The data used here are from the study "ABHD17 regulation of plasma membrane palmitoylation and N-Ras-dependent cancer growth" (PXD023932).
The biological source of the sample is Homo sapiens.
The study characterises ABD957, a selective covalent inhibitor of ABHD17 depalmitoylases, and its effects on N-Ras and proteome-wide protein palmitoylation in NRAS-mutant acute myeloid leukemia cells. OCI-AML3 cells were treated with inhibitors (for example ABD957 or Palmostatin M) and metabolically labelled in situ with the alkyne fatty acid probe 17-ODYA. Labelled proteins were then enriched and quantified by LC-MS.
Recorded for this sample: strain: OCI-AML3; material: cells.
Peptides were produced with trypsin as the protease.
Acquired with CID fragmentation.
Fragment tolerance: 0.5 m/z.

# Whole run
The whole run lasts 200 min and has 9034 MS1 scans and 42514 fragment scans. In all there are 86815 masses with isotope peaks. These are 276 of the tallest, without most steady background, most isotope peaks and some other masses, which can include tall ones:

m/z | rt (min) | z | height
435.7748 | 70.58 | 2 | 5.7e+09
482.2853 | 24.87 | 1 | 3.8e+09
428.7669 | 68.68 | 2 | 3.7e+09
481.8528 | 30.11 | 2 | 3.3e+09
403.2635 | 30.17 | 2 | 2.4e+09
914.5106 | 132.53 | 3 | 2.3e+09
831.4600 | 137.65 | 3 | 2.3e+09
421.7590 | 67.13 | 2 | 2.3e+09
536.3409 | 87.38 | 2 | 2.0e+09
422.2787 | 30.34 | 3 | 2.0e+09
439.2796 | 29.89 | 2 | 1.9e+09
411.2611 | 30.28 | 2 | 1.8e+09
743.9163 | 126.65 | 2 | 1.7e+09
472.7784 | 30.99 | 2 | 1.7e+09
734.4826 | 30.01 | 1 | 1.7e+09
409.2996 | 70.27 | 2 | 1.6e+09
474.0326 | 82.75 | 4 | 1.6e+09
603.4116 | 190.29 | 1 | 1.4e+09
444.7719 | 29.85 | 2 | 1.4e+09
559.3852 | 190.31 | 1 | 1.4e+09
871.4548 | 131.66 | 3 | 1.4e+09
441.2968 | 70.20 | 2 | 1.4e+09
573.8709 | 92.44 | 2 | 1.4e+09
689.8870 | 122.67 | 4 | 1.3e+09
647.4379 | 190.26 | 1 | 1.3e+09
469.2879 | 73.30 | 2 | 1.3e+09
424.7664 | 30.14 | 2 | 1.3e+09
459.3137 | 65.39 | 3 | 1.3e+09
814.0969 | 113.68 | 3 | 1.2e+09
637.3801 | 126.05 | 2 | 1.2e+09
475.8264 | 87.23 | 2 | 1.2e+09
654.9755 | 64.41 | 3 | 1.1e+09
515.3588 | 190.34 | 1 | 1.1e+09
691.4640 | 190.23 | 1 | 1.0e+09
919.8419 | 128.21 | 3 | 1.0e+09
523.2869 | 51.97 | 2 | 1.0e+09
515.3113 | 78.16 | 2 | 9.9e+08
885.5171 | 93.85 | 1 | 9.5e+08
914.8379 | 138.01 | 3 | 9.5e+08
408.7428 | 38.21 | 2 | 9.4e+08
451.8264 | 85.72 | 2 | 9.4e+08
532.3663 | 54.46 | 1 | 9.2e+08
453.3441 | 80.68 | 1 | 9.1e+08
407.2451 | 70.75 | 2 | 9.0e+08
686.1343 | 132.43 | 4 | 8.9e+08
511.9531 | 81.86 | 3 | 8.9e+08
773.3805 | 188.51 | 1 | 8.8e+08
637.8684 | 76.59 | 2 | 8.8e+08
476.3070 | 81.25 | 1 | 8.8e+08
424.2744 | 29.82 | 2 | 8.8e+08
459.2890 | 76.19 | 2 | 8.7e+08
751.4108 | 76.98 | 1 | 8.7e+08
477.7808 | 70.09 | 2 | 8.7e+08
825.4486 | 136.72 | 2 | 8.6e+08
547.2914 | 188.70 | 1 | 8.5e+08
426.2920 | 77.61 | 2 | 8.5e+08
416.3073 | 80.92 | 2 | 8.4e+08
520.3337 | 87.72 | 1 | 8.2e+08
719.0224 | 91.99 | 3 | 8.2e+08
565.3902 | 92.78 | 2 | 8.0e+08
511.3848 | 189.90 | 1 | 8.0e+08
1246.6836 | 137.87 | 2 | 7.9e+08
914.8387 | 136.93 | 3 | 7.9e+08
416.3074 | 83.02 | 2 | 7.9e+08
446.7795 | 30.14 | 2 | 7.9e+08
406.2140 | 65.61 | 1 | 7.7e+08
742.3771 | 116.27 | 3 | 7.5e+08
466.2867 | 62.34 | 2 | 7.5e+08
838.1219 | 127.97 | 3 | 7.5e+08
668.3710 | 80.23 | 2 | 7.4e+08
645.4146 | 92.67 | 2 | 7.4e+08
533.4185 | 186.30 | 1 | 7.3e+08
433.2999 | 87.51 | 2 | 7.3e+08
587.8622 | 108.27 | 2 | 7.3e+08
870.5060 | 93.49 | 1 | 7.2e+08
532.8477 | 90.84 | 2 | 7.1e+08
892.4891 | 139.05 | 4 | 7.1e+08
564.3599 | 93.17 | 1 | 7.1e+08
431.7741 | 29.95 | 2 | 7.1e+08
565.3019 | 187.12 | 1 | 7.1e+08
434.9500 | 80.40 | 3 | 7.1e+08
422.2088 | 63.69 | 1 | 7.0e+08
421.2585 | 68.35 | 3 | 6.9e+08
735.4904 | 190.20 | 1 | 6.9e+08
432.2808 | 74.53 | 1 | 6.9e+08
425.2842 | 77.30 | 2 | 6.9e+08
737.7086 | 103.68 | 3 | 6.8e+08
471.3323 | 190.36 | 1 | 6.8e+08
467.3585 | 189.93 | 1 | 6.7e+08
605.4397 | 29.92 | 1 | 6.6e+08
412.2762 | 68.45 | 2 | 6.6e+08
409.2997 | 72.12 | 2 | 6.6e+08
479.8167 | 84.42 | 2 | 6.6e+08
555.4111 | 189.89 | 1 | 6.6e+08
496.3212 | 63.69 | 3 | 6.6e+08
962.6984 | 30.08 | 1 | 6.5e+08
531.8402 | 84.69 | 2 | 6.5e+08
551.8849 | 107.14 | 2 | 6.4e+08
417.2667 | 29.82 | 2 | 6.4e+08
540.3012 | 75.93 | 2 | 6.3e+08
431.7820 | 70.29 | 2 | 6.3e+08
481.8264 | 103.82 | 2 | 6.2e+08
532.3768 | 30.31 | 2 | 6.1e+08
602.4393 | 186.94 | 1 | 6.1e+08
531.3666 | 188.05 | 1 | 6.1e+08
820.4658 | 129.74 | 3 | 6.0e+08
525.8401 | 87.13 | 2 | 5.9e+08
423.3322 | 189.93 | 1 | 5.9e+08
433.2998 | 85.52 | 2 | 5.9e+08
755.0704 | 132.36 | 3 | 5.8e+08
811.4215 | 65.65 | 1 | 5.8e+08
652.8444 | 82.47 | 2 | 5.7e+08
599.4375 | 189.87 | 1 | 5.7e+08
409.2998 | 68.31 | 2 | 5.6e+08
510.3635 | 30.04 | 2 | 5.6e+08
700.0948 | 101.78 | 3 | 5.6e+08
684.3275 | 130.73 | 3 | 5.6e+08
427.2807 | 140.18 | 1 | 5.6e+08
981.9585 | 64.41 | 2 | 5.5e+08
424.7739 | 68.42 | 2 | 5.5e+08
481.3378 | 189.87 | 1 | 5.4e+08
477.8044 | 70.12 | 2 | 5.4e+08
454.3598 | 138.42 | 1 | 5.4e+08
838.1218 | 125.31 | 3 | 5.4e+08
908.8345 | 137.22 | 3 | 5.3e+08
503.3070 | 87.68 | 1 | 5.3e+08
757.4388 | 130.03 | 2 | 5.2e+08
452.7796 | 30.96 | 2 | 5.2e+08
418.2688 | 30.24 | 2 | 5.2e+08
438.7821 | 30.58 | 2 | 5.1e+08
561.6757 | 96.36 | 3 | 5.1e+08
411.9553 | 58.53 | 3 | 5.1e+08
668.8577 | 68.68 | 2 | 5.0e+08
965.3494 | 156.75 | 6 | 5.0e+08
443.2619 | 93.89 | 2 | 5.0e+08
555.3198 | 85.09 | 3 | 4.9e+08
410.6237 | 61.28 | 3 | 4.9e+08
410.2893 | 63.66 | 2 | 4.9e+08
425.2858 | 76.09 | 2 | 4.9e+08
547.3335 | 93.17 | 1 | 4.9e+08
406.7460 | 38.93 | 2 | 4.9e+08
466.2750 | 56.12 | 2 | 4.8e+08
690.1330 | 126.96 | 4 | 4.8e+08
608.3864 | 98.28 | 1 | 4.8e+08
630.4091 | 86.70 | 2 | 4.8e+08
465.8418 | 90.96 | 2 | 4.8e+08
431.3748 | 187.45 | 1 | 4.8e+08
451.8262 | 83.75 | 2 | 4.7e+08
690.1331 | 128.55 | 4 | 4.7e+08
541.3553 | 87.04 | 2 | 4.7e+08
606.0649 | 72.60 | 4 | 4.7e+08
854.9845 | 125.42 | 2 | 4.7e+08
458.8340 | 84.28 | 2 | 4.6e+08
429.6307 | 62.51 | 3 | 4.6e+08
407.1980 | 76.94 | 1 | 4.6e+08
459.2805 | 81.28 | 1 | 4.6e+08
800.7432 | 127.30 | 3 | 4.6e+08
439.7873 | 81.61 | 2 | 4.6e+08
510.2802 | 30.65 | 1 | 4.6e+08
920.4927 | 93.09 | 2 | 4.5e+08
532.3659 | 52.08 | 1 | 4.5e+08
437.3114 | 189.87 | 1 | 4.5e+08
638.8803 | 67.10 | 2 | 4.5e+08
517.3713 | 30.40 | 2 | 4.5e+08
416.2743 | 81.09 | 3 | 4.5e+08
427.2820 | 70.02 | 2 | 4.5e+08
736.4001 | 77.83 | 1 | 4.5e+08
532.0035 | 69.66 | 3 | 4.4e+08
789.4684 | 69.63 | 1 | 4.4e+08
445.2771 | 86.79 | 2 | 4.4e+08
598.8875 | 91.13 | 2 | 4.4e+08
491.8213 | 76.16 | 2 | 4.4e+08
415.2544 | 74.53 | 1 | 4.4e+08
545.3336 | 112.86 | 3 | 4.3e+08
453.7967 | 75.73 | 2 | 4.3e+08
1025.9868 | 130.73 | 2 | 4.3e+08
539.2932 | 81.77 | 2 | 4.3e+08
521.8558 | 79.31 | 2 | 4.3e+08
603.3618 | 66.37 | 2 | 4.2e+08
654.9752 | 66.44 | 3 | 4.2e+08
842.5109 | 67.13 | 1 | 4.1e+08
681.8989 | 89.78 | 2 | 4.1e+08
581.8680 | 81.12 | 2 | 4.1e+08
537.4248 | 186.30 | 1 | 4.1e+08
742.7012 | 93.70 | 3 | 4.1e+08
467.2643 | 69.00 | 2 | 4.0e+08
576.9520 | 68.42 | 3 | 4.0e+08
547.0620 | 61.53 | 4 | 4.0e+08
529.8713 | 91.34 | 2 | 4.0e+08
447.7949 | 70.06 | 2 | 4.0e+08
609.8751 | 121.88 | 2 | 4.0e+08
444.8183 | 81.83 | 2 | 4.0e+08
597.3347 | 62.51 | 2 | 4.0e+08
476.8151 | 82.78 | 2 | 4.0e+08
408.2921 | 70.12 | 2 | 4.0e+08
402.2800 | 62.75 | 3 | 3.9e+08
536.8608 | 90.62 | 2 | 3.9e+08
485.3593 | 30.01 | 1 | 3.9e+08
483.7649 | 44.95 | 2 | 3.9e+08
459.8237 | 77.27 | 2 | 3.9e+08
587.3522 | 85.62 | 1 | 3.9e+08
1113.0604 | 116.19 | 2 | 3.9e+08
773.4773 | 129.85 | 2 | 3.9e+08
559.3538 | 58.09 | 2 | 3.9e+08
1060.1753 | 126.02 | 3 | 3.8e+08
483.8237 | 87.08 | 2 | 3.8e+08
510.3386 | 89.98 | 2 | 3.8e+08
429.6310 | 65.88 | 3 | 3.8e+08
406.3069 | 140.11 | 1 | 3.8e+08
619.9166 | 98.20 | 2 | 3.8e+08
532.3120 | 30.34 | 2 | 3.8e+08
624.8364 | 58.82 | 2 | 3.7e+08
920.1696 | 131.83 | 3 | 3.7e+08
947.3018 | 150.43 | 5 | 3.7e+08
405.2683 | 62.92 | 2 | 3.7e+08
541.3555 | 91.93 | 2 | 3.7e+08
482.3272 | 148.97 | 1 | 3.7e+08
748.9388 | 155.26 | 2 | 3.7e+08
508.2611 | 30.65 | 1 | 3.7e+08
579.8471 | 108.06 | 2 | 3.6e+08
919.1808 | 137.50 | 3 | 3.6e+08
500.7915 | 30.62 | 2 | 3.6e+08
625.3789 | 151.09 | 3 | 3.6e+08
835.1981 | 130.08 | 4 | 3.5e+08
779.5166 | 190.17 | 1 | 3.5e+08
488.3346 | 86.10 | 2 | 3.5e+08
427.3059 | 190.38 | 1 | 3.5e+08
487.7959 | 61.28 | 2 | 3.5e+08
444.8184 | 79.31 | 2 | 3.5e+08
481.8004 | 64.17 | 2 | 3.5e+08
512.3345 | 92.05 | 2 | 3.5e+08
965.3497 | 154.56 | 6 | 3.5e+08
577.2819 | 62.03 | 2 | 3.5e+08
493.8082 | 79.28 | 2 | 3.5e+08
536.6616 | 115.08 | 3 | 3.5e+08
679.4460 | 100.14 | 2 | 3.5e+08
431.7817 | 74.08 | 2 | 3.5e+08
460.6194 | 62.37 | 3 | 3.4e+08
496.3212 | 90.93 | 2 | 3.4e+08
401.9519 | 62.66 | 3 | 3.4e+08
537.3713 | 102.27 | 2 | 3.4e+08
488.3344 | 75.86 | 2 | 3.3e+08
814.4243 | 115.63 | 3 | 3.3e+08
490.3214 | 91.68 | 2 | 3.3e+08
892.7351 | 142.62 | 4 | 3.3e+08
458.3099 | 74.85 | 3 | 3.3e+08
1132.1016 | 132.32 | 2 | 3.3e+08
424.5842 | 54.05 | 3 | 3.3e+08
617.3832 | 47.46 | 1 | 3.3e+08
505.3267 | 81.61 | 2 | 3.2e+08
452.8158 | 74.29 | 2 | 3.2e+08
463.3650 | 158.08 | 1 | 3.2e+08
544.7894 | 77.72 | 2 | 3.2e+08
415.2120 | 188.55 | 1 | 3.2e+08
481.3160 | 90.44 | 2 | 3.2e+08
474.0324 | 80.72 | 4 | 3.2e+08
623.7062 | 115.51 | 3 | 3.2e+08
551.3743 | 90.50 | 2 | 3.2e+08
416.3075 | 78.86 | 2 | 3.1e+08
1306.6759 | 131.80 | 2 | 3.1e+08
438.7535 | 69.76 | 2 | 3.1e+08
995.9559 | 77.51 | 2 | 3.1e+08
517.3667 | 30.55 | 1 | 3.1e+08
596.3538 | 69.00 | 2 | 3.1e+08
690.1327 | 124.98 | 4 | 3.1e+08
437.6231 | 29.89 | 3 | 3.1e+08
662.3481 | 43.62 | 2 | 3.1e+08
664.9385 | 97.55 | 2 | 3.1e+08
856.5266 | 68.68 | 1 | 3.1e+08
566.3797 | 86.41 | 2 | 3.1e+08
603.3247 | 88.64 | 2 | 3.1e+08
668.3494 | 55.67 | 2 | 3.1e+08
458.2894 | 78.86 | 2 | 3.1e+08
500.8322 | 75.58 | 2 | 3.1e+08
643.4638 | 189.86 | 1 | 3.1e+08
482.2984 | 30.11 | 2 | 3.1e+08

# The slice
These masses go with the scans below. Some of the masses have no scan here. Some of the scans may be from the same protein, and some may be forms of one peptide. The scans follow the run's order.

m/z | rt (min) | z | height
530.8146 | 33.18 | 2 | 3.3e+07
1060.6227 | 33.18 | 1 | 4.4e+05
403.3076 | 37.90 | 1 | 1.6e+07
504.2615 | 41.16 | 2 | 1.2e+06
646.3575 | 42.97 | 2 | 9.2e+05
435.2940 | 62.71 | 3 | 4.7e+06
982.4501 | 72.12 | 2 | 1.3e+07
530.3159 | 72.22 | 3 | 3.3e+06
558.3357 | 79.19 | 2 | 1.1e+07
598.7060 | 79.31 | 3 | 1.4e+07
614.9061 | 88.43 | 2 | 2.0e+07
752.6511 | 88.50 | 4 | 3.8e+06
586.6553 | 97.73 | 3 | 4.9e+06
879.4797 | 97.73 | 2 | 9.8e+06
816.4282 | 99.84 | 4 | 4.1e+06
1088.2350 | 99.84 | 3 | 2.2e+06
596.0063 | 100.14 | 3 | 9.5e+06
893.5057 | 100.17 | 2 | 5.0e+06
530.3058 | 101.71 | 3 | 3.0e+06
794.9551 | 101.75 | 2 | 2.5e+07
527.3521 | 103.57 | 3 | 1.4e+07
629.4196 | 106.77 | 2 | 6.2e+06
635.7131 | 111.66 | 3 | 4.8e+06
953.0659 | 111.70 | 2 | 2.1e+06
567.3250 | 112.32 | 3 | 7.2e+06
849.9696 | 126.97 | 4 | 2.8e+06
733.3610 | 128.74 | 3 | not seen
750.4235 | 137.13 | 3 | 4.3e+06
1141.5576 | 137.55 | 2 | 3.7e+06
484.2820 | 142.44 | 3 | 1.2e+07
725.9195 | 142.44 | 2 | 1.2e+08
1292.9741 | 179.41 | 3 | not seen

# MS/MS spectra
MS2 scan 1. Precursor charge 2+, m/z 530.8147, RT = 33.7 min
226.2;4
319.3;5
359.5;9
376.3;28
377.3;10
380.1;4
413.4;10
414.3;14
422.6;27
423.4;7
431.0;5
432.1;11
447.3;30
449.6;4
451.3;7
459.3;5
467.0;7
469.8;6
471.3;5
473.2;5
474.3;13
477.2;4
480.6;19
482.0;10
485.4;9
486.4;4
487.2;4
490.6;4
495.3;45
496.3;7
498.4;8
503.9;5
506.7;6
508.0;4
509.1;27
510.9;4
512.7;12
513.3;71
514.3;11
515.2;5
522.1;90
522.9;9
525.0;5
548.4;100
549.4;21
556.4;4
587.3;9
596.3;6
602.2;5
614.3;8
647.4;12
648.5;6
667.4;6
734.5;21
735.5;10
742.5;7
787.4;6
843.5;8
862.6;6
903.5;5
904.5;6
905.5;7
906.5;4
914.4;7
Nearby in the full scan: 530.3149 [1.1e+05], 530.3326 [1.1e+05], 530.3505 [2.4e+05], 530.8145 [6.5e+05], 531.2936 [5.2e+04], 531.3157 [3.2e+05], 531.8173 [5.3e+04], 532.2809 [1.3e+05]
Ranked matches:
- TPQSVTAK[TMT6plex] | 0.99
Ions assigned:
- 548.4: y(3)
- 522.1: parent-H2O²⁺
- 513.3: b(5)
- 495.3: b(5)-H2O
- 447.3: y(2)
- 376.3: y(1)
- 549.4: y(3) M+1
- 734.5: y(5)
- 480.6: y(7)²⁺
- 414.3: b(4)
- 647.4: y(4)
- 432.1: y(6)²⁺
- 514.3: b(5) M+1
- 735.5: y(5) M+1
- 377.3: y(1) M+1
- 614.3: b(6)
- 667.4: b(7)-H2O
- 862.6: y(6)
- 648.5: y(4) M+1
- 596.3: b(6)-H2O

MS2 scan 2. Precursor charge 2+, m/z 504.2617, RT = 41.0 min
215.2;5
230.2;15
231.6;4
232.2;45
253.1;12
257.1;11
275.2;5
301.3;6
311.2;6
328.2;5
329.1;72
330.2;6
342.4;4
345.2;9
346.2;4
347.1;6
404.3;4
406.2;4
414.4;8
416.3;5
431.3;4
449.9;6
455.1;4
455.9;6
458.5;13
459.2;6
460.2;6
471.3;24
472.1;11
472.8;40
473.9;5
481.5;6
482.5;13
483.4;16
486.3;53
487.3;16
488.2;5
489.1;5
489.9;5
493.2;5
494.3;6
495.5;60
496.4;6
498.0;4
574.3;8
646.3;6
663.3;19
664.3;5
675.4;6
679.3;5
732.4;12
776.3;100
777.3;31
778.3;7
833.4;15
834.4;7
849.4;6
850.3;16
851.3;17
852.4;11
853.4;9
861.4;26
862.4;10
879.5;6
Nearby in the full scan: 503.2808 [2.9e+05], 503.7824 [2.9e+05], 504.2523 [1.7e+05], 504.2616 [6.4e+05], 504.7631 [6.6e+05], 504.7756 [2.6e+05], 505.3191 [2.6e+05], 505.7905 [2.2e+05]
Ranked matches:
- [TMT6plex]-VSNMDGR | 0.90
Ions assigned:
- 776.3: b(5)
- 329.1: b(1)
- 495.5: parent-H2O²⁺
- 232.2: y(2)
- 777.3: b(5) M+1
- 833.4: b(6)
- 834.4: b(6) M+1
- 347.1: y(3)
- 301.3: a(1)
- 215.2: y(2)-NH3
- 679.3: y(6)
- 416.3: b(2)

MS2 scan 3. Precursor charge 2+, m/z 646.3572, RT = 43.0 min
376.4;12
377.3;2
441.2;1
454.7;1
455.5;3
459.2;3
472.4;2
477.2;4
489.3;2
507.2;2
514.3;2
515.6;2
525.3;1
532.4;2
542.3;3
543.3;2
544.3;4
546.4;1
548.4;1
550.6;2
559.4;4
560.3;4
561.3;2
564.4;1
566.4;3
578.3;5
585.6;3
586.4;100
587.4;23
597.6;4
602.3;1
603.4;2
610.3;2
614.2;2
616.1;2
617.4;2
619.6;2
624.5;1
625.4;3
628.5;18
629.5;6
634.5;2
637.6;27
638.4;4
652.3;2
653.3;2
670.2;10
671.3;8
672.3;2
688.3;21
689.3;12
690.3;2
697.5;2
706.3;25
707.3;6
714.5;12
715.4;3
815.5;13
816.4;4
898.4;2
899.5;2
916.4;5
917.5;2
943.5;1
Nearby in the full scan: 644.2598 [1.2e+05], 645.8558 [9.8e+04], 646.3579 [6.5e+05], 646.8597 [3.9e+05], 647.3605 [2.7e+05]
Ranked matches:
- SSSSQTQPLK[TMT6plex] | 0.99
Ions assigned:
- 586.4: y(3)
- 637.6: parent-H2O²⁺
- 706.3: b(7)
- 587.4: y(3) M+1
- 688.3: b(7)-H2O
- 815.5: y(5)
- 714.5: y(4)
- 376.4: y(1)
- 707.3: b(7) M+1
- 916.4: b(9)
- 578.3: b(6)
- 816.4: y(5) M+1
- 477.2: b(5)
- 560.3: b(6)-H2O
- 559.4: y(8)²⁺
- 715.4: y(4) M+1
- 459.2: b(5)-H2O
- 917.5: b(9) M+1
- 377.3: y(1) M+1

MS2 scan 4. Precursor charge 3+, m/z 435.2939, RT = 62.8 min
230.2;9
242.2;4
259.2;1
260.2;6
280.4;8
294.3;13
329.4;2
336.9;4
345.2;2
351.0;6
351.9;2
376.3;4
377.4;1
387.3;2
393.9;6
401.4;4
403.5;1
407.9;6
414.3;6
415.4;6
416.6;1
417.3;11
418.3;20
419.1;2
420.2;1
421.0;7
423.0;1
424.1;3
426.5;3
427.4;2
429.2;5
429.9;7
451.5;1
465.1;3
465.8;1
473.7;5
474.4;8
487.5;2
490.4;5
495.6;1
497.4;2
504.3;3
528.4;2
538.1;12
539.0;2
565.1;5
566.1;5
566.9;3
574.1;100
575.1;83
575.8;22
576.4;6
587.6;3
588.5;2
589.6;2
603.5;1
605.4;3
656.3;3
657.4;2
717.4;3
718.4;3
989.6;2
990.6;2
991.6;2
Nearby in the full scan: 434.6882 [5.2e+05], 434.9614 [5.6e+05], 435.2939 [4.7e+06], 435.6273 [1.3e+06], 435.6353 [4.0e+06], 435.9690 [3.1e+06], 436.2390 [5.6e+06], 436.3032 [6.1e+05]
Ranked matches:
- [TMT6plex]-K[TMT6plex]GGLGGK[TMT6plex] | 0.30
- anything else | 0.70
Ions assigned:
- 294.3: b(1)²⁺
- 407.9: b(4)²⁺
- 490.4: y(3)
- 376.3: y(1)
- 465.1: b(6)²⁺
- 717.4: y(6)
- 587.6: b(1)
- 377.4: y(1) M+1

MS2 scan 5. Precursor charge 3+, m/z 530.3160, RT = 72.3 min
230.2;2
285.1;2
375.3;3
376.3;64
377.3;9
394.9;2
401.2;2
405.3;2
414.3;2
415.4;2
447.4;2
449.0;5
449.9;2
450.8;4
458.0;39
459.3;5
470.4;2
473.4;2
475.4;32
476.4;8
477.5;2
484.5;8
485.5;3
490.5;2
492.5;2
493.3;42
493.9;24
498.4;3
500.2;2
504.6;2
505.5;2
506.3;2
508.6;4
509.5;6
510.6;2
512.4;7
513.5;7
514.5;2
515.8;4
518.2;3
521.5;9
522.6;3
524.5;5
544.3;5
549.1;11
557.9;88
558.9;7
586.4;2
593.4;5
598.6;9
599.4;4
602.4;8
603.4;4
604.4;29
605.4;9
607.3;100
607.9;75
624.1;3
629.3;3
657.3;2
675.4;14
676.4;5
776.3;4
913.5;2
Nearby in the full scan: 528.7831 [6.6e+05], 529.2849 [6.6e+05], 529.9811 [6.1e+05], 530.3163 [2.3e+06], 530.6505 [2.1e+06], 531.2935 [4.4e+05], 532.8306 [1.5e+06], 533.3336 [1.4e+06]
Ranked matches:
- K[TMT6plex]GEQELAEVK[TMT6plex] | 0.90
- [TMT6plex]-KGEQELAEVK[TMT6plex] | 0.05
Ions assigned under the best match:
- 607.3: b(9)²⁺
- 557.9: b(8)²⁺
- 376.3: y(1)
- 493.3: b(7)²⁺
- 458.0: b(6)²⁺
- 475.4: y(2)
- 604.4: y(3)
- 675.4: y(4)
- 549.1: b(8)-H2O²⁺
- 377.3: y(1) M+1
- 598.6: b(9)-H2O²⁺
- 605.4: y(3) M+1
- 476.4: y(2) M+1
- 544.3: b(3)
- 459.3: y(6)²⁺
- 676.4: y(4) M+1
- 586.4: y(3)-H2O
- 415.4: b(2)
- 394.9: y(5)²⁺
- 401.2: b(5)²⁺

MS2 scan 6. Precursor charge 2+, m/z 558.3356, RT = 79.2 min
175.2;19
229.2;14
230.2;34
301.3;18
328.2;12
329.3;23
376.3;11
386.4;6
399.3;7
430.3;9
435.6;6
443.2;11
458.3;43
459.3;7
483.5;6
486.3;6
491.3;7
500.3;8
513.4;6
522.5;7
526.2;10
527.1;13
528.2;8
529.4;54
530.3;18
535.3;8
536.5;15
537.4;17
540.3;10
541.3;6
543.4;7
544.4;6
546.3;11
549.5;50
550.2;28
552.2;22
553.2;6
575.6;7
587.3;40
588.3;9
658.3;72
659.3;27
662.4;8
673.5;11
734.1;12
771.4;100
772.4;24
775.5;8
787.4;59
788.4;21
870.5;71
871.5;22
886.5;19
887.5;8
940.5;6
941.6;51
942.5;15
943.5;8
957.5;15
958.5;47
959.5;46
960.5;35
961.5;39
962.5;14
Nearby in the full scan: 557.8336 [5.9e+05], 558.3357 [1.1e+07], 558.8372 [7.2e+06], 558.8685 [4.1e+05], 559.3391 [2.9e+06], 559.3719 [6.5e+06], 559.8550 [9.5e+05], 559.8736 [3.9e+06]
Ranked matches:
- [TMT6plex]-VEEAIVAR | 0.99
Ions assigned:
- 771.4: b(5)
- 658.3: y(6)
- 870.5: b(6)
- 787.4: y(7)
- 529.4: y(5)
- 941.6: b(7)
- 549.5: parent-H2O²⁺
- 458.3: y(4) or b(2)
- 587.3: b(3)
- 659.3: y(6) M+1
- 772.4: b(5) M+1
- 329.3: b(1)
- 871.5: b(6) M+1
- 788.4: y(7) M+1
- 175.2: y(1)
- 530.3: y(5) M+1
- 301.3: a(1)
- 942.5: b(7) M+1
- 328.2: y(3)-NH3
- 588.3: b(3) M+1
- 430.3: a(2)

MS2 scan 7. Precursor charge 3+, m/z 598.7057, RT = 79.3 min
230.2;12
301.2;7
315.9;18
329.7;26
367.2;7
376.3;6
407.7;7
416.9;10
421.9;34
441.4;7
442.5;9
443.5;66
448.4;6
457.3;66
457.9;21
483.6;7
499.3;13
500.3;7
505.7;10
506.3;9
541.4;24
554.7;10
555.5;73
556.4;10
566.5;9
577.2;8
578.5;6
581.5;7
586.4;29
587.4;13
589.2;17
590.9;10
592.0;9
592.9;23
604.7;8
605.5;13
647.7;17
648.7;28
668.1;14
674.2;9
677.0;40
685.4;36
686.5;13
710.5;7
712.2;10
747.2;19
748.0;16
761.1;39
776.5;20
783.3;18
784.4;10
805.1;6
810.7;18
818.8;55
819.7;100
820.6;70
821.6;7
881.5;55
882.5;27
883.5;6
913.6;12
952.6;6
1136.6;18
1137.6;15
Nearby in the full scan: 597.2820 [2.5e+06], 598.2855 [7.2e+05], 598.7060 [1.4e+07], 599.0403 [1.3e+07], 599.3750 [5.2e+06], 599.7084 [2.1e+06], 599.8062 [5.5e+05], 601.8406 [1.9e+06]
Ranked matches:
- [TMT6plex]-AK[TMT6plex]PSAPVVSGPAVR | 0.99
Ions assigned:
- 555.5: b(7)²⁺
- 457.3: b(5)²⁺
- 881.5: y(9)
- 677.0: b(10)²⁺
- 761.1: b(12)²⁺
- 685.4: y(7)
- 421.9: b(4)²⁺
- 586.4: y(6)
- 648.7: b(9)²⁺
- 882.5: y(9) M+1
- 329.7: b(2)²⁺
- 592.9: parent-H2O³⁺
- 810.7: b(13)²⁺
- 1136.6: y(12)
- 1137.6: y(12) M+1
- 668.1: b(10)-H2O²⁺
- 587.4: y(6) M+1
- 686.5: y(7) M+1
- 499.3: y(5)
- 913.6: b(5)
- 442.5: y(4)
- 441.4: y(9)²⁺
- 301.2: b(1)
- 952.6: y(10)

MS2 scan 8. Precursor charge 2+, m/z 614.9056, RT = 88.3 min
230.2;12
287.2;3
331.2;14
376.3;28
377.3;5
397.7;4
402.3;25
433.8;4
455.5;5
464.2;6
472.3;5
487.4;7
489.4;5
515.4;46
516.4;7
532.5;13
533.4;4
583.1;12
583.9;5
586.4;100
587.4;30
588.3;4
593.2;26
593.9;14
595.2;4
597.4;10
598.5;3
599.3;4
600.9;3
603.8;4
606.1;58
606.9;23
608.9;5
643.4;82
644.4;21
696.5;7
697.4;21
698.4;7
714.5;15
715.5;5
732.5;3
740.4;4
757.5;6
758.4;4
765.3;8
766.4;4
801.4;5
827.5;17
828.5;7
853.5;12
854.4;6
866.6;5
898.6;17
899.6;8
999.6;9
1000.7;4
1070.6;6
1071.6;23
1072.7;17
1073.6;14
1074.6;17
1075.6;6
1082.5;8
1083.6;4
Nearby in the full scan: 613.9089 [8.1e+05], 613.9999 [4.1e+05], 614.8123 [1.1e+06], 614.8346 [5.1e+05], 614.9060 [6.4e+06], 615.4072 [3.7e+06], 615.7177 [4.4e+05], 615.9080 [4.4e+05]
Ranked matches:
- [TMT6plex]-TALQPLK[TMT6plex] | 0.99
Ions assigned:
- 586.4: y(3)
- 643.4: b(4)
- 606.1: parent-H2O²⁺
- 515.4: b(3)
- 587.4: y(3) M+1
- 376.3: y(1)
- 402.3: b(2)
- 606.9: parent-NH3²⁺
- 697.4: y(4)-NH3
- 644.4: b(4) M+1
- 827.5: y(5)
- 898.6: y(6)
- 714.5: y(4)
- 331.2: b(1)
- 853.5: b(6)
- 899.6: y(6) M+1
- 828.5: y(5) M+1
- 696.5: y(4)-H2O
- 698.4: y(4)-NH3 M+1
- 487.4: a(3)
- 516.4: b(3) M+1
- 854.4: b(6) M+1
- 472.3: y(2)-NH3
- 377.3: y(1) M+1
- 489.4: y(2)
- 715.5: y(4) M+1
- 740.4: b(5)

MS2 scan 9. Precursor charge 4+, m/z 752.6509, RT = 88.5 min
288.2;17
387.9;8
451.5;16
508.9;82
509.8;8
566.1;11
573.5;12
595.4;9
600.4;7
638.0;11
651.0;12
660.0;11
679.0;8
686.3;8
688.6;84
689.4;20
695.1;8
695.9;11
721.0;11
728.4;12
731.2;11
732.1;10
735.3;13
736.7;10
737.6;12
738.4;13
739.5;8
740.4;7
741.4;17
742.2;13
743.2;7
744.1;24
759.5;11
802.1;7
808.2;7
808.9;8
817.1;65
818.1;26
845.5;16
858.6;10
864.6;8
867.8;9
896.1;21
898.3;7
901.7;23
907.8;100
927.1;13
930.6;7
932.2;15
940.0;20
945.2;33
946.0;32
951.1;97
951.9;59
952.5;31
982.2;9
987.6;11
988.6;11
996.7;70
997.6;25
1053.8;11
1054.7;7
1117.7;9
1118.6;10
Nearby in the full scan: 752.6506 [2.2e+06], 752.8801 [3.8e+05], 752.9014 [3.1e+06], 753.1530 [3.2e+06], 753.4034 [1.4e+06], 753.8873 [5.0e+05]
Ranked matches:
- [TMT6plex]-K[TMT6plex]QGEDNSTAQDTEELEK[TMT6plex]EIR | 0.99
Ions assigned:
- 907.8: b(18)³⁺
- 688.6: y(9)²⁺
- 508.9: b(5)²⁺ or y(6)²⁺
- 996.7: y(15)²⁺ or b(14)²⁺
- 817.1: b(11)²⁺
- 945.2: b(19)³⁺
- 901.7: b(4)
- 896.1: y(13)²⁺
- 940.0: y(14)²⁺
- 288.2: y(2)
- 451.5: b(4)²⁺
- 845.5: y(12)²⁺
- 932.2: b(13)²⁺
- 573.5: y(7)²⁺
- 638.0: y(8)²⁺
- 987.6: b(14)-H2O²⁺ or y(15)-H2O²⁺
- 660.0: b(8)²⁺
- 759.5: b(10)²⁺
- 566.1: b(6)²⁺
- 1118.6: y(17)²⁺
- 1117.7: b(16)²⁺
- 867.8: b(12)²⁺
- 387.9: y(4)²⁺
- 930.6: y(14)-H2O²⁺

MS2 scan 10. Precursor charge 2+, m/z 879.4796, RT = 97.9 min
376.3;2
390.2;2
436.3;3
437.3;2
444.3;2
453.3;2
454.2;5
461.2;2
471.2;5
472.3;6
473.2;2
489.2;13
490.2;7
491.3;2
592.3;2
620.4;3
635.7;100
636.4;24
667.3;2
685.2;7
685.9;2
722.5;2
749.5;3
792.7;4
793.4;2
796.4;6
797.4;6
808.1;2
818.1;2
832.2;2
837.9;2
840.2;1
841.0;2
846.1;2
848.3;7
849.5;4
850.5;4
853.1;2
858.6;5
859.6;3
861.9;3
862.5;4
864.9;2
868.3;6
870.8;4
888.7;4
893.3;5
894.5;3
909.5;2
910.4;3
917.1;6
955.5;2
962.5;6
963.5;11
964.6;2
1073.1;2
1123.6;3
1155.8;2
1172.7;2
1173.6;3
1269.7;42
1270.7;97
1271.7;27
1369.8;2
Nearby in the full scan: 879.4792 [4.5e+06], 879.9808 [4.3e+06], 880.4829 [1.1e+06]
Ranked matches:
- SSSQVPPILQETDK[TMT6plex] | 0.99
Ions assigned:
- 635.7: y(9)²⁺
- 1269.7: y(9)
- 489.2: b(5)
- 962.5: y(6)
- 796.4: b(8)
- 472.3: b(5)-NH3
- 471.2: b(5)-H2O
- 909.5: b(9)
- 1172.7: y(8)
- 461.2: a(5)
- 376.3: y(1)
- 592.3: y(3)

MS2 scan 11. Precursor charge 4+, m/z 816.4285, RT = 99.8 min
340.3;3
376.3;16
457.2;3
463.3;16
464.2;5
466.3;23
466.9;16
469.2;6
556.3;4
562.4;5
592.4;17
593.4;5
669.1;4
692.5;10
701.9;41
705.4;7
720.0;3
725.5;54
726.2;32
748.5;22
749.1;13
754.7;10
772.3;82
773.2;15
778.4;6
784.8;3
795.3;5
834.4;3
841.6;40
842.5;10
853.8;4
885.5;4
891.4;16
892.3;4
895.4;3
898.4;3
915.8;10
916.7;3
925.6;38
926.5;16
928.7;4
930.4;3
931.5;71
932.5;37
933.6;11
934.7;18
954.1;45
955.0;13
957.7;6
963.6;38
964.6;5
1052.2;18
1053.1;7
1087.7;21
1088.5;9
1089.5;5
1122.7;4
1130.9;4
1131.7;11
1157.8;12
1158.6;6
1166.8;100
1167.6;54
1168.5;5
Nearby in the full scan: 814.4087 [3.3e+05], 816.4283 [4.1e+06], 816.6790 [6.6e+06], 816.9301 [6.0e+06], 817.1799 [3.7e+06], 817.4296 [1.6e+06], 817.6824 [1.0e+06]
Ranked matches:
- [TMT6plex]-SEEETSPLVTHQNPAGPVASAPELESK[TMT6plex] | 0.99
Ions assigned:
- 1166.8: b(21)²⁺
- 931.5: y(6)
- 954.1: b(16)²⁺
- 841.6: b(13)²⁺
- 925.6: b(15)²⁺
- 932.5: y(6) M+1
- 466.3: y(6)²⁺
- 1087.7: b(19)²⁺
- 1052.2: b(18)²⁺
- 592.4: y(3)
- 463.3: y(2)
- 376.3: y(1)
- 1157.8: b(21)-H2O²⁺
- 705.4: y(4)
- 593.4: y(3) M+1
- 464.2: y(2) M+1
- 834.4: y(5)

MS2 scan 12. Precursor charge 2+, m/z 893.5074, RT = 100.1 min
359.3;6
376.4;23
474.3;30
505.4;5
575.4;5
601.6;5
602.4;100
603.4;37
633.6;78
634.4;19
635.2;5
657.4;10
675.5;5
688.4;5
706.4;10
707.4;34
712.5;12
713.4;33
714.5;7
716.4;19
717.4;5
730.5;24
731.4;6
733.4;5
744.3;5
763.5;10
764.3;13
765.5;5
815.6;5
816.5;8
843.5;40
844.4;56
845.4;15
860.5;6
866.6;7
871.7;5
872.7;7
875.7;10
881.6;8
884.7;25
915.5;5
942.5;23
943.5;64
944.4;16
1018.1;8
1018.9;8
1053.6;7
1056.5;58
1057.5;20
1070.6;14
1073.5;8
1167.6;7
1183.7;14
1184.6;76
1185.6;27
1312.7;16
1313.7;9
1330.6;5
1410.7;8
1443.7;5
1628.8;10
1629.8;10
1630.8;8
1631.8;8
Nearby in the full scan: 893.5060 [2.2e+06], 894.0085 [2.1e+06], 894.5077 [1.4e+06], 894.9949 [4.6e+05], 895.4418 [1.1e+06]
Ranked matches:
- [TMT6plex]-EDELQVIQPEK[TMT6plex] | 0.99
Ions assigned:
- 602.4: y(3)
- 1184.6: b(8)
- 943.5: b(6)
- 1056.5: b(7)
- 844.4: b(5)
- 843.5: y(5)
- 713.4: y(4)-NH3
- 474.3: b(2)
- 1185.6: b(8) M+1
- 884.7: parent-H2O²⁺
- 730.5: y(4)
- 942.5: y(6)
- 376.4: y(1)
- 1057.5: b(7) M+1
- 716.4: b(4)
- 1312.7: y(9)
- 944.4: b(6) M+1
- 845.4: b(5) M+1
- 1183.7: y(8)
- 1070.6: y(7)
- 712.5: y(4)-H2O
- 1313.7: y(9) M+1
- 1410.7: b(10)
- 816.5: a(5)
- 1053.6: y(7)-NH3
- 1167.6: b(8)-NH3
- 731.4: y(4) M+1
- 717.4: b(4) M+1
- 575.4: a(3)
- 688.4: a(4)
- 915.5: a(6)
- 505.4: y(2)

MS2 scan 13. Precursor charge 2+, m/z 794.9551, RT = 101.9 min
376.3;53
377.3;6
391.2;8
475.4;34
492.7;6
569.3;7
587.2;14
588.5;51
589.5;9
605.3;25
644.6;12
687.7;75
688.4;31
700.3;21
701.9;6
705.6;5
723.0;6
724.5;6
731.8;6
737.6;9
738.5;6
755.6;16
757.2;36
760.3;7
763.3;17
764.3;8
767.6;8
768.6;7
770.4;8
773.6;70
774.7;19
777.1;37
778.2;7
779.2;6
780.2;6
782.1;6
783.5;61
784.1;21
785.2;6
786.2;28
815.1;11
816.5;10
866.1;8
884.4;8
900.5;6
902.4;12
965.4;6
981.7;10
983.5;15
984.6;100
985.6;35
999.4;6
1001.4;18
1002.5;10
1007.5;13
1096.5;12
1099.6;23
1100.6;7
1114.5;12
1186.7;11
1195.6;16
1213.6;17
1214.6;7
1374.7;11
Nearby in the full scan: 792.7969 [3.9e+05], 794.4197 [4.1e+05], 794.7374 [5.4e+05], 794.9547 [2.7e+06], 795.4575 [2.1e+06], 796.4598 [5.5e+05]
Ranked matches:
- TISTSDPAEVLVK[TMT6plex] | 0.99
Ions assigned:
- 984.6: y(7)
- 687.7: y(11)²⁺ or y(4)
- 376.3: y(1)
- 588.5: y(3)
- 985.6: y(7) M+1
- 475.4: y(2)
- 786.2: parent-H2O²⁺
- 605.3: b(6)
- 1099.6: y(8)
- 1001.4: b(10)
- 1213.6: b(12)
- 1195.6: b(12)-H2O
- 983.5: b(10)-H2O
- 587.2: b(6)-H2O
- 902.4: b(9)
- 1114.5: b(11)
- 1096.5: b(11)-H2O
- 644.6: y(10)²⁺
- 1374.7: y(11)
- 1186.7: y(9)
- 1002.5: b(10) M+1
- 816.5: y(5)
- 589.5: y(3) M+1
- 884.4: b(9)-H2O
- 1100.6: y(8) M+1
- 1214.6: b(12) M+1
- 377.3: y(1) M+1

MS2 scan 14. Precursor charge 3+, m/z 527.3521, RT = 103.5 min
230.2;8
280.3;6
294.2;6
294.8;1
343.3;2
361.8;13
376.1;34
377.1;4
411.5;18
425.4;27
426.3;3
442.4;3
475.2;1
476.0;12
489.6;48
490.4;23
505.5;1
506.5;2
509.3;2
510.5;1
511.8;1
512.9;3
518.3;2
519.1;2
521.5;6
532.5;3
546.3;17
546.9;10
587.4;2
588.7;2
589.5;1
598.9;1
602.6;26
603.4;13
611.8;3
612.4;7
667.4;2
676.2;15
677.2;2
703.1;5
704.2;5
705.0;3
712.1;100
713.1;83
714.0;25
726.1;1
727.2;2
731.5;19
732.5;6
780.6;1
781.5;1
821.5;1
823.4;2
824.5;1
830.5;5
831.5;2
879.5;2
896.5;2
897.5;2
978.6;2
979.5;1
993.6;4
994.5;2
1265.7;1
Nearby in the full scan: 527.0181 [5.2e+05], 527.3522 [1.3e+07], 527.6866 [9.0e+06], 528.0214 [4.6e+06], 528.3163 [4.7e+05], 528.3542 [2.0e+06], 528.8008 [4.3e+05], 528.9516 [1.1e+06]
Ranked matches:
- [TMT6plex]-K[TMT6plex]YVELLK[TMT6plex] | 0.99
Ions assigned:
- 489.6: b(4)²⁺ or y(2)
- 376.1: y(1) or b(2)²⁺
- 425.4: b(3)²⁺
- 602.6: y(3)
- 731.5: y(4)
- 546.3: b(5)²⁺
- 603.4: y(3) M+1
- 294.2: b(1)²⁺
- 521.5: parent-H2O³⁺
- 830.5: y(5)
- 993.6: y(6)
- 994.5: y(6) M+1
- 587.4: b(1)
- 978.6: b(4)
- 979.5: b(4) M+1

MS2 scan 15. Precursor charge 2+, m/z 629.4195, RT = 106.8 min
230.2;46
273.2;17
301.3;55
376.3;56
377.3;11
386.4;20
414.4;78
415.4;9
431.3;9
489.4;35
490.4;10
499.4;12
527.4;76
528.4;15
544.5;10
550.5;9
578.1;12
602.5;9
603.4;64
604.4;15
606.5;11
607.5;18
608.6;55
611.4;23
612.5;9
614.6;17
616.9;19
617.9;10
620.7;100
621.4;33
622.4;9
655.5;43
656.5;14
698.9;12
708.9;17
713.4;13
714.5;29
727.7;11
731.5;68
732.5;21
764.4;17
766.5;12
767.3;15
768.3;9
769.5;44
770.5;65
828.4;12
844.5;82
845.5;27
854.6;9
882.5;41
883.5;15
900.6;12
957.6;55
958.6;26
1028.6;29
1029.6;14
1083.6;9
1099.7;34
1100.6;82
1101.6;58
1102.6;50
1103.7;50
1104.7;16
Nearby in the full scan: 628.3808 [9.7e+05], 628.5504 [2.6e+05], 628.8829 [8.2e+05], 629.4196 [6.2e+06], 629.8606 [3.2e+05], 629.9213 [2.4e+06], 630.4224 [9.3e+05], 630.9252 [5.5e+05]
Ranked matches:
- [TMT6plex]-ALLQNLK[TMT6plex] | 0.99
Ions assigned:
- 620.7: parent-H2O²⁺
- 844.5: y(5)
- 414.4: b(2)
- 527.4: b(3)
- 731.5: y(4)
- 603.4: y(3)
- 376.3: y(1)
- 301.3: b(1)
- 957.6: y(6)
- 769.5: b(5)
- 655.5: b(4)
- 882.5: b(6)
- 489.4: y(2)
- 621.4: parent-NH3²⁺
- 714.5: y(4)-NH3
- 845.5: y(5) M+1
- 958.6: y(6) M+1
- 732.5: y(4) M+1
- 386.4: a(2)
- 273.2: a(1)
- 883.5: b(6) M+1
- 528.4: b(3) M+1
- 604.4: y(3) M+1
- 656.5: b(4) M+1
- 499.4: a(3)
- 377.3: y(1) M+1
- 490.4: y(2) M+1
- 854.6: a(6)
- 415.4: b(2) M+1

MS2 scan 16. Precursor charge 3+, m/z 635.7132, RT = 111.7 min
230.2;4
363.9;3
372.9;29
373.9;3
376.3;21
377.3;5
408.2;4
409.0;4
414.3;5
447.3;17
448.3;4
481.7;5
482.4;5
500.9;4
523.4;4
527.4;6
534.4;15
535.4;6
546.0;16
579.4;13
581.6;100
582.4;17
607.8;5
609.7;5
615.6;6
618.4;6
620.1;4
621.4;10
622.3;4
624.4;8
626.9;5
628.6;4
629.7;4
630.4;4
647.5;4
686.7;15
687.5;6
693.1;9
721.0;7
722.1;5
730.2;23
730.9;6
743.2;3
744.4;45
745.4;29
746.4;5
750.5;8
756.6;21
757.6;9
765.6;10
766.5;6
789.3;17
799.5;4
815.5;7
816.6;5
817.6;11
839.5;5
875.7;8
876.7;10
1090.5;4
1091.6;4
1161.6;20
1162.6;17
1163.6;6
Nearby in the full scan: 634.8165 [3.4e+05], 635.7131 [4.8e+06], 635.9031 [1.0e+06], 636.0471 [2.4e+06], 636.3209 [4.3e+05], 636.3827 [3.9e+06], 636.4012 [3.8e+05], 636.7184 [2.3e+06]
Ranked matches:
- [TMT6plex]-TLLGQGYQAPLSAK[TMT6plex] | 0.99
Ions assigned:
- 581.6: b(9)²⁺
- 744.4: y(5)
- 372.9: y(5)²⁺
- 730.2: b(12)²⁺
- 756.6: b(13)-H2O²⁺
- 376.3: y(1)
- 1161.6: b(9)
- 447.3: y(2)
- 1162.6: b(9) M+1
- 546.0: b(8)²⁺
- 686.7: b(11)²⁺
- 534.4: y(3)
- 765.6: b(13)²⁺
- 815.5: y(6)
- 535.4: y(3) M+1
- 377.3: y(1) M+1
- 481.7: b(7)²⁺
- 408.2: y(6)²⁺
- 448.3: y(2) M+1
- 647.5: y(4)
- 1090.5: b(8)
- 799.5: b(6)

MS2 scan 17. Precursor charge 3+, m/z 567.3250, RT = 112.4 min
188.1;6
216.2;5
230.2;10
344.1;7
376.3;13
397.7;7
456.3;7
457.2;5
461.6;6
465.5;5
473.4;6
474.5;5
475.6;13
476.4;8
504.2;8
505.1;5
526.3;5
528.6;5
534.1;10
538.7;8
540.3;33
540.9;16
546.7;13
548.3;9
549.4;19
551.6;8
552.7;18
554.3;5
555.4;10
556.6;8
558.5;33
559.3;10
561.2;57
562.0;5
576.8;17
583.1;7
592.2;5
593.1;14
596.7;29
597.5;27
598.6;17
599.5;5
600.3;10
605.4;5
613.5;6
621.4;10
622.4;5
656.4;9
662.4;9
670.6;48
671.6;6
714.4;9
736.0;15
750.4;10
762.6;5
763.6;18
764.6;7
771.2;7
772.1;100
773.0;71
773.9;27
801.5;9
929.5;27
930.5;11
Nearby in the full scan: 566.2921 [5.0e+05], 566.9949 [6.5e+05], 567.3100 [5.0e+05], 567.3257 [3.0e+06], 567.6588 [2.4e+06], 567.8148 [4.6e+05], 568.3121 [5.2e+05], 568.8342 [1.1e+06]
Ranked matches:
- [TMT6plex]-K[TMT6plex]AYEELFWR | 0.95
Ions assigned:
- 561.2: parent-H2O³⁺
- 670.6: b(7)²⁺
- 540.3: b(5)²⁺
- 596.7: b(6)²⁺
- 763.6: b(8)²⁺
- 750.4: y(5)
- 621.4: y(4)
- 622.4: y(4) M+1

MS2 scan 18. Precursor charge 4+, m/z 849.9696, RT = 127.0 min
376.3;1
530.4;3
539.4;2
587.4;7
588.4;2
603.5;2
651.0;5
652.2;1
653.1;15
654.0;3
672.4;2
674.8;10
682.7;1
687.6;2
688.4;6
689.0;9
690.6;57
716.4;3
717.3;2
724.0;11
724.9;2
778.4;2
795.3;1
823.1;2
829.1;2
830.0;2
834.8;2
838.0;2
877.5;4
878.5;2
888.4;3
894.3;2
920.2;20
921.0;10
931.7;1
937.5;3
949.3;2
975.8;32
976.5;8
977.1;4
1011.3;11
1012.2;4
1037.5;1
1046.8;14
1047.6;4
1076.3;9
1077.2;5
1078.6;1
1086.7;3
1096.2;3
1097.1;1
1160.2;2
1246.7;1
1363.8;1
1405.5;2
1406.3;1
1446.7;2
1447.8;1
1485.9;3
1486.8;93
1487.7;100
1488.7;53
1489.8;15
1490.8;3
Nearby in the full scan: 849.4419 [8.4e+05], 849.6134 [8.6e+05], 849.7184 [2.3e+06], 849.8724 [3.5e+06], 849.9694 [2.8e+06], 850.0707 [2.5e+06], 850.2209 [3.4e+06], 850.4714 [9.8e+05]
Ranked matches:
- [TMT6plex]-DFGSAAVSLQVAAPYSK[TMT6plex]PSMTLEPNK[TMT6plex] selected as M+1 | 0.99
Ions assigned:
- 975.8: y(13)²⁺
- 653.1: b(11)²⁺
- 1046.8: y(15)²⁺
- 1011.3: y(14)²⁺
- 724.0: b(13)²⁺
- 674.8: y(14)³⁺
- 1076.3: b(17)²⁺
- 587.4: y(3)
- 651.0: y(13)³⁺
- 877.5: b(7)
- 888.4: b(16)-H2O²⁺
- 716.4: y(4)
- 1096.2: y(16)²⁺
- 878.5: b(7) M+1
- 1405.5: b(23)²⁺
- 1160.2: y(17)²⁺
- 1446.7: b(13)
- 778.4: b(6)
- 717.3: y(4) M+1
- 588.4: y(3) M+1
- 1447.8: b(13) M+1

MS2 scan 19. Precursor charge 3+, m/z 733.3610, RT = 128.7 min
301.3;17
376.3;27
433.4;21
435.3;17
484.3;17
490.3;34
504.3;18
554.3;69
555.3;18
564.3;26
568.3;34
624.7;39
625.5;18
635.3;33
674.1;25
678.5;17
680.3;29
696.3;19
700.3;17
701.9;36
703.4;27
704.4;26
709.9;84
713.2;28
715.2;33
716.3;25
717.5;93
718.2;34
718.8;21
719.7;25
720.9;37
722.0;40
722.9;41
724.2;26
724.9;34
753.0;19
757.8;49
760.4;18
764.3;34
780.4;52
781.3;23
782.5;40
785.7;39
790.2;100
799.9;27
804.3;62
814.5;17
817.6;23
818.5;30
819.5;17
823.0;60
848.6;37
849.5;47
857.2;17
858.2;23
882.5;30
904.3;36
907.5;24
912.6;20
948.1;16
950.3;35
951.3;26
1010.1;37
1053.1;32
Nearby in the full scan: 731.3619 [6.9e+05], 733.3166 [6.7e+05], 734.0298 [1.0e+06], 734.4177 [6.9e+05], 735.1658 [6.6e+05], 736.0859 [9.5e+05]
Ranked matches:
- [TMT6plex]-APGVPEPEELWEAEMER | 0.99
Ions assigned:
- 709.9: y(11)²⁺
- 554.3: b(4)
- 823.0: y(13)²⁺
- 780.4: b(6)
- 782.5: b(12)²⁺
- 624.7: b(10)²⁺
- 950.3: y(7)
- 764.3: y(6)
- 718.2: b(11)²⁺
- 568.3: b(9)²⁺
- 635.3: y(5)
- 882.5: b(14)²⁺
- 951.3: y(7) M+1
- 564.3: y(4)
- 781.3: b(6) M+1
- 555.3: b(4) M+1
- 301.3: b(1)
- 435.3: y(3)
- 948.1: b(15)²⁺

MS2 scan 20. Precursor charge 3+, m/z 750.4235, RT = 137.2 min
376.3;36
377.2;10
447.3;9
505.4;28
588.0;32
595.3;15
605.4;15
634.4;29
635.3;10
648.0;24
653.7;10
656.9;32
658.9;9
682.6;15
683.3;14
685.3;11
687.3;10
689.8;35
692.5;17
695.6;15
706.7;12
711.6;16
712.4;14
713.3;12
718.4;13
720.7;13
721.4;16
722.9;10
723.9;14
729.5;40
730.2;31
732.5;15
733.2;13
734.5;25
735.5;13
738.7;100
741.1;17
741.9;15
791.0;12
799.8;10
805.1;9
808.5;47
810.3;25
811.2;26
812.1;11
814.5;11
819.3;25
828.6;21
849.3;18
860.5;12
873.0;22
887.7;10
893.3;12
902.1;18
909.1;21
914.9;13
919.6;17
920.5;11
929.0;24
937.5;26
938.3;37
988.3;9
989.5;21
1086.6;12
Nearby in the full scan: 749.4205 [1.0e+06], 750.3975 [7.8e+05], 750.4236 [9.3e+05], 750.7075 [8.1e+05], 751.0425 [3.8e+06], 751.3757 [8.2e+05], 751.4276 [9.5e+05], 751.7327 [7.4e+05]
Ranked matches:
- [TMT6plex]-IQQLNSNFSQLLEEK[TMT6plex] | 0.90
Ions assigned:
- 808.5: b(12)²⁺
- 376.3: y(1)
- 588.0: b(8)²⁺
- 634.4: y(3)
- 505.4: y(2)
- 937.5: b(14)²⁺
- 873.0: b(13)²⁺
- 860.5: y(5)
- 377.2: y(1) M+1
- 635.3: y(3) M+1

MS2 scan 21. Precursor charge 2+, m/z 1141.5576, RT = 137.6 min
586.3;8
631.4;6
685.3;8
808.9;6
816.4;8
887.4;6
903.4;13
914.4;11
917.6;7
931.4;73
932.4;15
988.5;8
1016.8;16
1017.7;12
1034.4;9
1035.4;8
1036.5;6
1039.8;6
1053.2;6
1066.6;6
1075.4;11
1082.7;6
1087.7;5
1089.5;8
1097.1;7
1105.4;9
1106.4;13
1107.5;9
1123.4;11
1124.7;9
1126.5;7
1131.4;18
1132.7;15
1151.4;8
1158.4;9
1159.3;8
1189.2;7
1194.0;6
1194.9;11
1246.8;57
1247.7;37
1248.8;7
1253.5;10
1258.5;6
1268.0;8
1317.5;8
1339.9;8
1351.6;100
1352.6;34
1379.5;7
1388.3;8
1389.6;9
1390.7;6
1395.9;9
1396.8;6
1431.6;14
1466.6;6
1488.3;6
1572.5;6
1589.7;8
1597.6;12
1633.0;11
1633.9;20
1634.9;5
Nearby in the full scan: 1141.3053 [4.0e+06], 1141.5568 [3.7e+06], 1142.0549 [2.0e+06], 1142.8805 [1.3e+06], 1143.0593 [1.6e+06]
Ranked matches:
- [TMT6plex]-NNQVMDGYPMPIGQFWR | 0.99
Ions assigned:
- 1351.6: y(11)
- 931.4: b(6)
- 1352.6: y(11) M+1
- 1131.4: y(9)
- 932.4: b(6) M+1
- 903.4: y(7)
- 1597.6: y(13)
- 914.4: b(6)-NH3
- 1034.4: y(8)
- 586.3: b(3)
- 816.4: b(5)
- 685.3: b(4)
- 1151.4: b(8)
- 988.5: b(7)
- 1589.7: b(12)
- 1379.5: b(10)
- 1466.6: y(12)

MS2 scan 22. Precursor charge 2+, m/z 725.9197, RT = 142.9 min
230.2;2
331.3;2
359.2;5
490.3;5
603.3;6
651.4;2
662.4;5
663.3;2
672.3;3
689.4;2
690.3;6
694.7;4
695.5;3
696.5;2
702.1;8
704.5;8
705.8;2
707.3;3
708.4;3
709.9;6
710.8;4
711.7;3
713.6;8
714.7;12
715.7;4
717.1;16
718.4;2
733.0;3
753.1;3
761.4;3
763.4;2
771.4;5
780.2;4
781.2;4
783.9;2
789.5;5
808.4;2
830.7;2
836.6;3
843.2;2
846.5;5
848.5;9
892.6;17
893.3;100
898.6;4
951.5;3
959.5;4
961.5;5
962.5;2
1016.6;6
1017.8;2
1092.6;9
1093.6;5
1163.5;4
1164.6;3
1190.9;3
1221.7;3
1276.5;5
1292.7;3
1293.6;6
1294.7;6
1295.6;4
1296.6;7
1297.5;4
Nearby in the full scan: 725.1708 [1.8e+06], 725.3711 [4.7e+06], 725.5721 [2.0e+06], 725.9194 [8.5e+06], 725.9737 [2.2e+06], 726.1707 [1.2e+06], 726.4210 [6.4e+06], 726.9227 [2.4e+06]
Ranked matches:
- [TMT6plex]-EMLSVGLGFLR | 0.99
Ions assigned:
- 717.1: parent-H2O²⁺
- 848.5: y(8)
- 1092.6: y(10)
- 603.3: b(3)
- 1016.6: b(8)
- 690.3: b(4)
- 490.3: b(2)
- 846.5: b(6)
- 789.5: b(5)
- 359.2: b(1)
- 961.5: y(9)
- 771.4: b(5)-H2O
- 1093.6: y(10) M+1
- 959.5: b(7)
- 672.3: b(4)-H2O
- 962.5: y(9) M+1
- 331.3: a(1)

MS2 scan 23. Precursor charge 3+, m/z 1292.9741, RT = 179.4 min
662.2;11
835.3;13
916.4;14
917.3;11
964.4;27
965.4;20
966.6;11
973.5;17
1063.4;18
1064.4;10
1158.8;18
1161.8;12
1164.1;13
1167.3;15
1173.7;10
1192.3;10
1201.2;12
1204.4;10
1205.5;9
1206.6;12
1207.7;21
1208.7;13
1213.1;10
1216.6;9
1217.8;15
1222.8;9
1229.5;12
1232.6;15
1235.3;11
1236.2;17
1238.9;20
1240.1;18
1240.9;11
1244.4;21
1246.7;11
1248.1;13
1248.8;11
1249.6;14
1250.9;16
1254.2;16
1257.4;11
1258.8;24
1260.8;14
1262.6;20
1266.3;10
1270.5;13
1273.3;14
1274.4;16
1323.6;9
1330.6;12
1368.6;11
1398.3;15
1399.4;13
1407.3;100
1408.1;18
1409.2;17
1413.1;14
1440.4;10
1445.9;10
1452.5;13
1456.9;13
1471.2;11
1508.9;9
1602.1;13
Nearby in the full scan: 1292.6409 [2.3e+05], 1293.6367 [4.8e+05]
Ranked matches:
- [TMT6plex]-QMGQEIGNELDEQNEIIDDLANLVENTDEK[TMT6plex] selected as M+2 | 0.55
- anything else | 0.45
Ions assigned:
- 964.4: y(6)
- 965.4: y(6) M+1
- 1063.4: y(7)
- 973.5: b(7)
- 916.4: b(6)
- 835.3: y(5)
- 1201.2: b(19)²⁺
- 1064.4: y(7) M+1
- 1216.6: b(9)

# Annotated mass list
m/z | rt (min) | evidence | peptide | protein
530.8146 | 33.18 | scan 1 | TPQSVTAK[TMT6plex] | MTDH
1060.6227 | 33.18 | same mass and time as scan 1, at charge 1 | TPQSVTAK[TMT6plex] | MTDH
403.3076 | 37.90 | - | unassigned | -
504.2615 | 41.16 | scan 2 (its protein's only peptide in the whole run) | [TMT6plex]-VSNMDGR | ABCD1 (rests on one peptide)
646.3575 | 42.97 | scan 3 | SSSSQTQPLK[TMT6plex] | GOLGB1
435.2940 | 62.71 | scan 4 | [TMT6plex]-K[TMT6plex]GGLGGK[TMT6plex] (only a guess) | RRS1, if the peptide is right
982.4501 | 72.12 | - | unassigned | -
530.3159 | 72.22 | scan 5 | K[TMT6plex]GEQELAEVK[TMT6plex] (site uncertain) | SLC1A4
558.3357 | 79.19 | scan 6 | [TMT6plex]-VEEAIVAR | RRS1
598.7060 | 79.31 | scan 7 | [TMT6plex]-AK[TMT6plex]PSAPVVSGPAVR | SIRPB1
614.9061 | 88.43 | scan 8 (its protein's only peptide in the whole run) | [TMT6plex]-TALQPLK[TMT6plex] | CD276 (rests on one peptide)
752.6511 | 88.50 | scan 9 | [TMT6plex]-K[TMT6plex]QGEDNSTAQDTEELEK[TMT6plex]EIR | MTDH
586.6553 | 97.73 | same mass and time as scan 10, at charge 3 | SSSQVPPILQETDK[TMT6plex] | MTDH
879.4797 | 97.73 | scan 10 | SSSQVPPILQETDK[TMT6plex] | MTDH
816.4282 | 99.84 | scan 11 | [TMT6plex]-SEEETSPLVTHQNPAGPVASAPELESK[TMT6plex] | SLC1A4
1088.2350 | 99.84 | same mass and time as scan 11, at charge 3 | [TMT6plex]-SEEETSPLVTHQNPAGPVASAPELESK[TMT6plex] | SLC1A4
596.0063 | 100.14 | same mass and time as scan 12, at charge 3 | [TMT6plex]-EDELQVIQPEK[TMT6plex] | SIRPB1
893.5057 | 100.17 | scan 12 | [TMT6plex]-EDELQVIQPEK[TMT6plex] | SIRPB1
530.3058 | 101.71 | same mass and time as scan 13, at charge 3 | TISTSDPAEVLVK[TMT6plex] | MTDH
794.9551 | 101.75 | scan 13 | TISTSDPAEVLVK[TMT6plex] | MTDH
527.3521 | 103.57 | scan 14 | [TMT6plex]-K[TMT6plex]YVELLK[TMT6plex] | OTULINL
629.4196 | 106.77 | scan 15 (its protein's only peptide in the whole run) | [TMT6plex]-ALLQNLK[TMT6plex] | STX8 (rests on one peptide)
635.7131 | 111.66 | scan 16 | [TMT6plex]-TLLGQGYQAPLSAK[TMT6plex] | TMC8
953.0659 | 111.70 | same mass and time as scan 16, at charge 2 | [TMT6plex]-TLLGQGYQAPLSAK[TMT6plex] | TMC8
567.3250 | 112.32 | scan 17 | [TMT6plex]-K[TMT6plex]AYEELFWR | OTULINL
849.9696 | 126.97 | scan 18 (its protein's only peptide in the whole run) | [TMT6plex]-DFGSAAVSLQVAAPYSK[TMT6plex]PSMTLEPNK[TMT6plex] selected as M+1 | CD276 (rests on one peptide)
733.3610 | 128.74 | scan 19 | [TMT6plex]-APGVPEPEELWEAEMER | TMC8
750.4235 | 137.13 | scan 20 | [TMT6plex]-IQQLNSNFSQLLEEK[TMT6plex] | GOLGB1
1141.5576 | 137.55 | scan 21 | [TMT6plex]-NNQVMDGYPMPIGQFWR | MMP14
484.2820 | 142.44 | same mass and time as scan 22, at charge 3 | [TMT6plex]-EMLSVGLGFLR | MTDH
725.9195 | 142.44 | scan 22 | [TMT6plex]-EMLSVGLGFLR | MTDH
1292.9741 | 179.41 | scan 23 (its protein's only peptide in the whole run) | [TMT6plex]-QMGQEIGNELDEQNEIIDDLANLVENTDEK[TMT6plex] selected as M+2 (uncertain) | STX8, if the peptide is right (rests on one peptide)

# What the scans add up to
- Scans 1, 9, 10, 13 and 22: 5 peptides of Protein LYRIC (MTDH, Q86UE4). These scans cover residues 23-33, 143-150, 451-470, 492-504 and 532-545 of its 582 residues.
- Scans 3 and 20: 2 peptides of Golgin subfamily B member 1 (GOLGB1, Q14789). These scans cover residues 2993-3002 and 3048-3062 of its 3259 residues.
- Scans 5 and 11: 2 peptides of Neutral amino acid transporter A (SLC1A4, P43007). These scans cover residues 484-493 and 502-528 of its 532 residues.
- Scans 7 and 12: 2 peptides of Signal-regulatory protein beta-1 (SIRPB1, O00241). These scans cover residues 30-40 and 145-158 of its 398 residues.
- Scans 8 and 18: 2 peptides of CD276 antigen (CD276, Q5ZPR3). These scans cover residues 128-153 and 515-521 of its 534 residues.
- Scans 14 and 17: 2 peptides of Inactive ubiquitin thioesterase OTULINL (OTULINL, Q9NUU6). These scans cover residues 116-124 and 201-207 of its 356 residues.
- Scans 16 and 19: 2 peptides of Transmembrane channel-like protein 8 (TMC8, Q8IU68). These scans cover residues 12-28 and 232-245 of its 726 residues.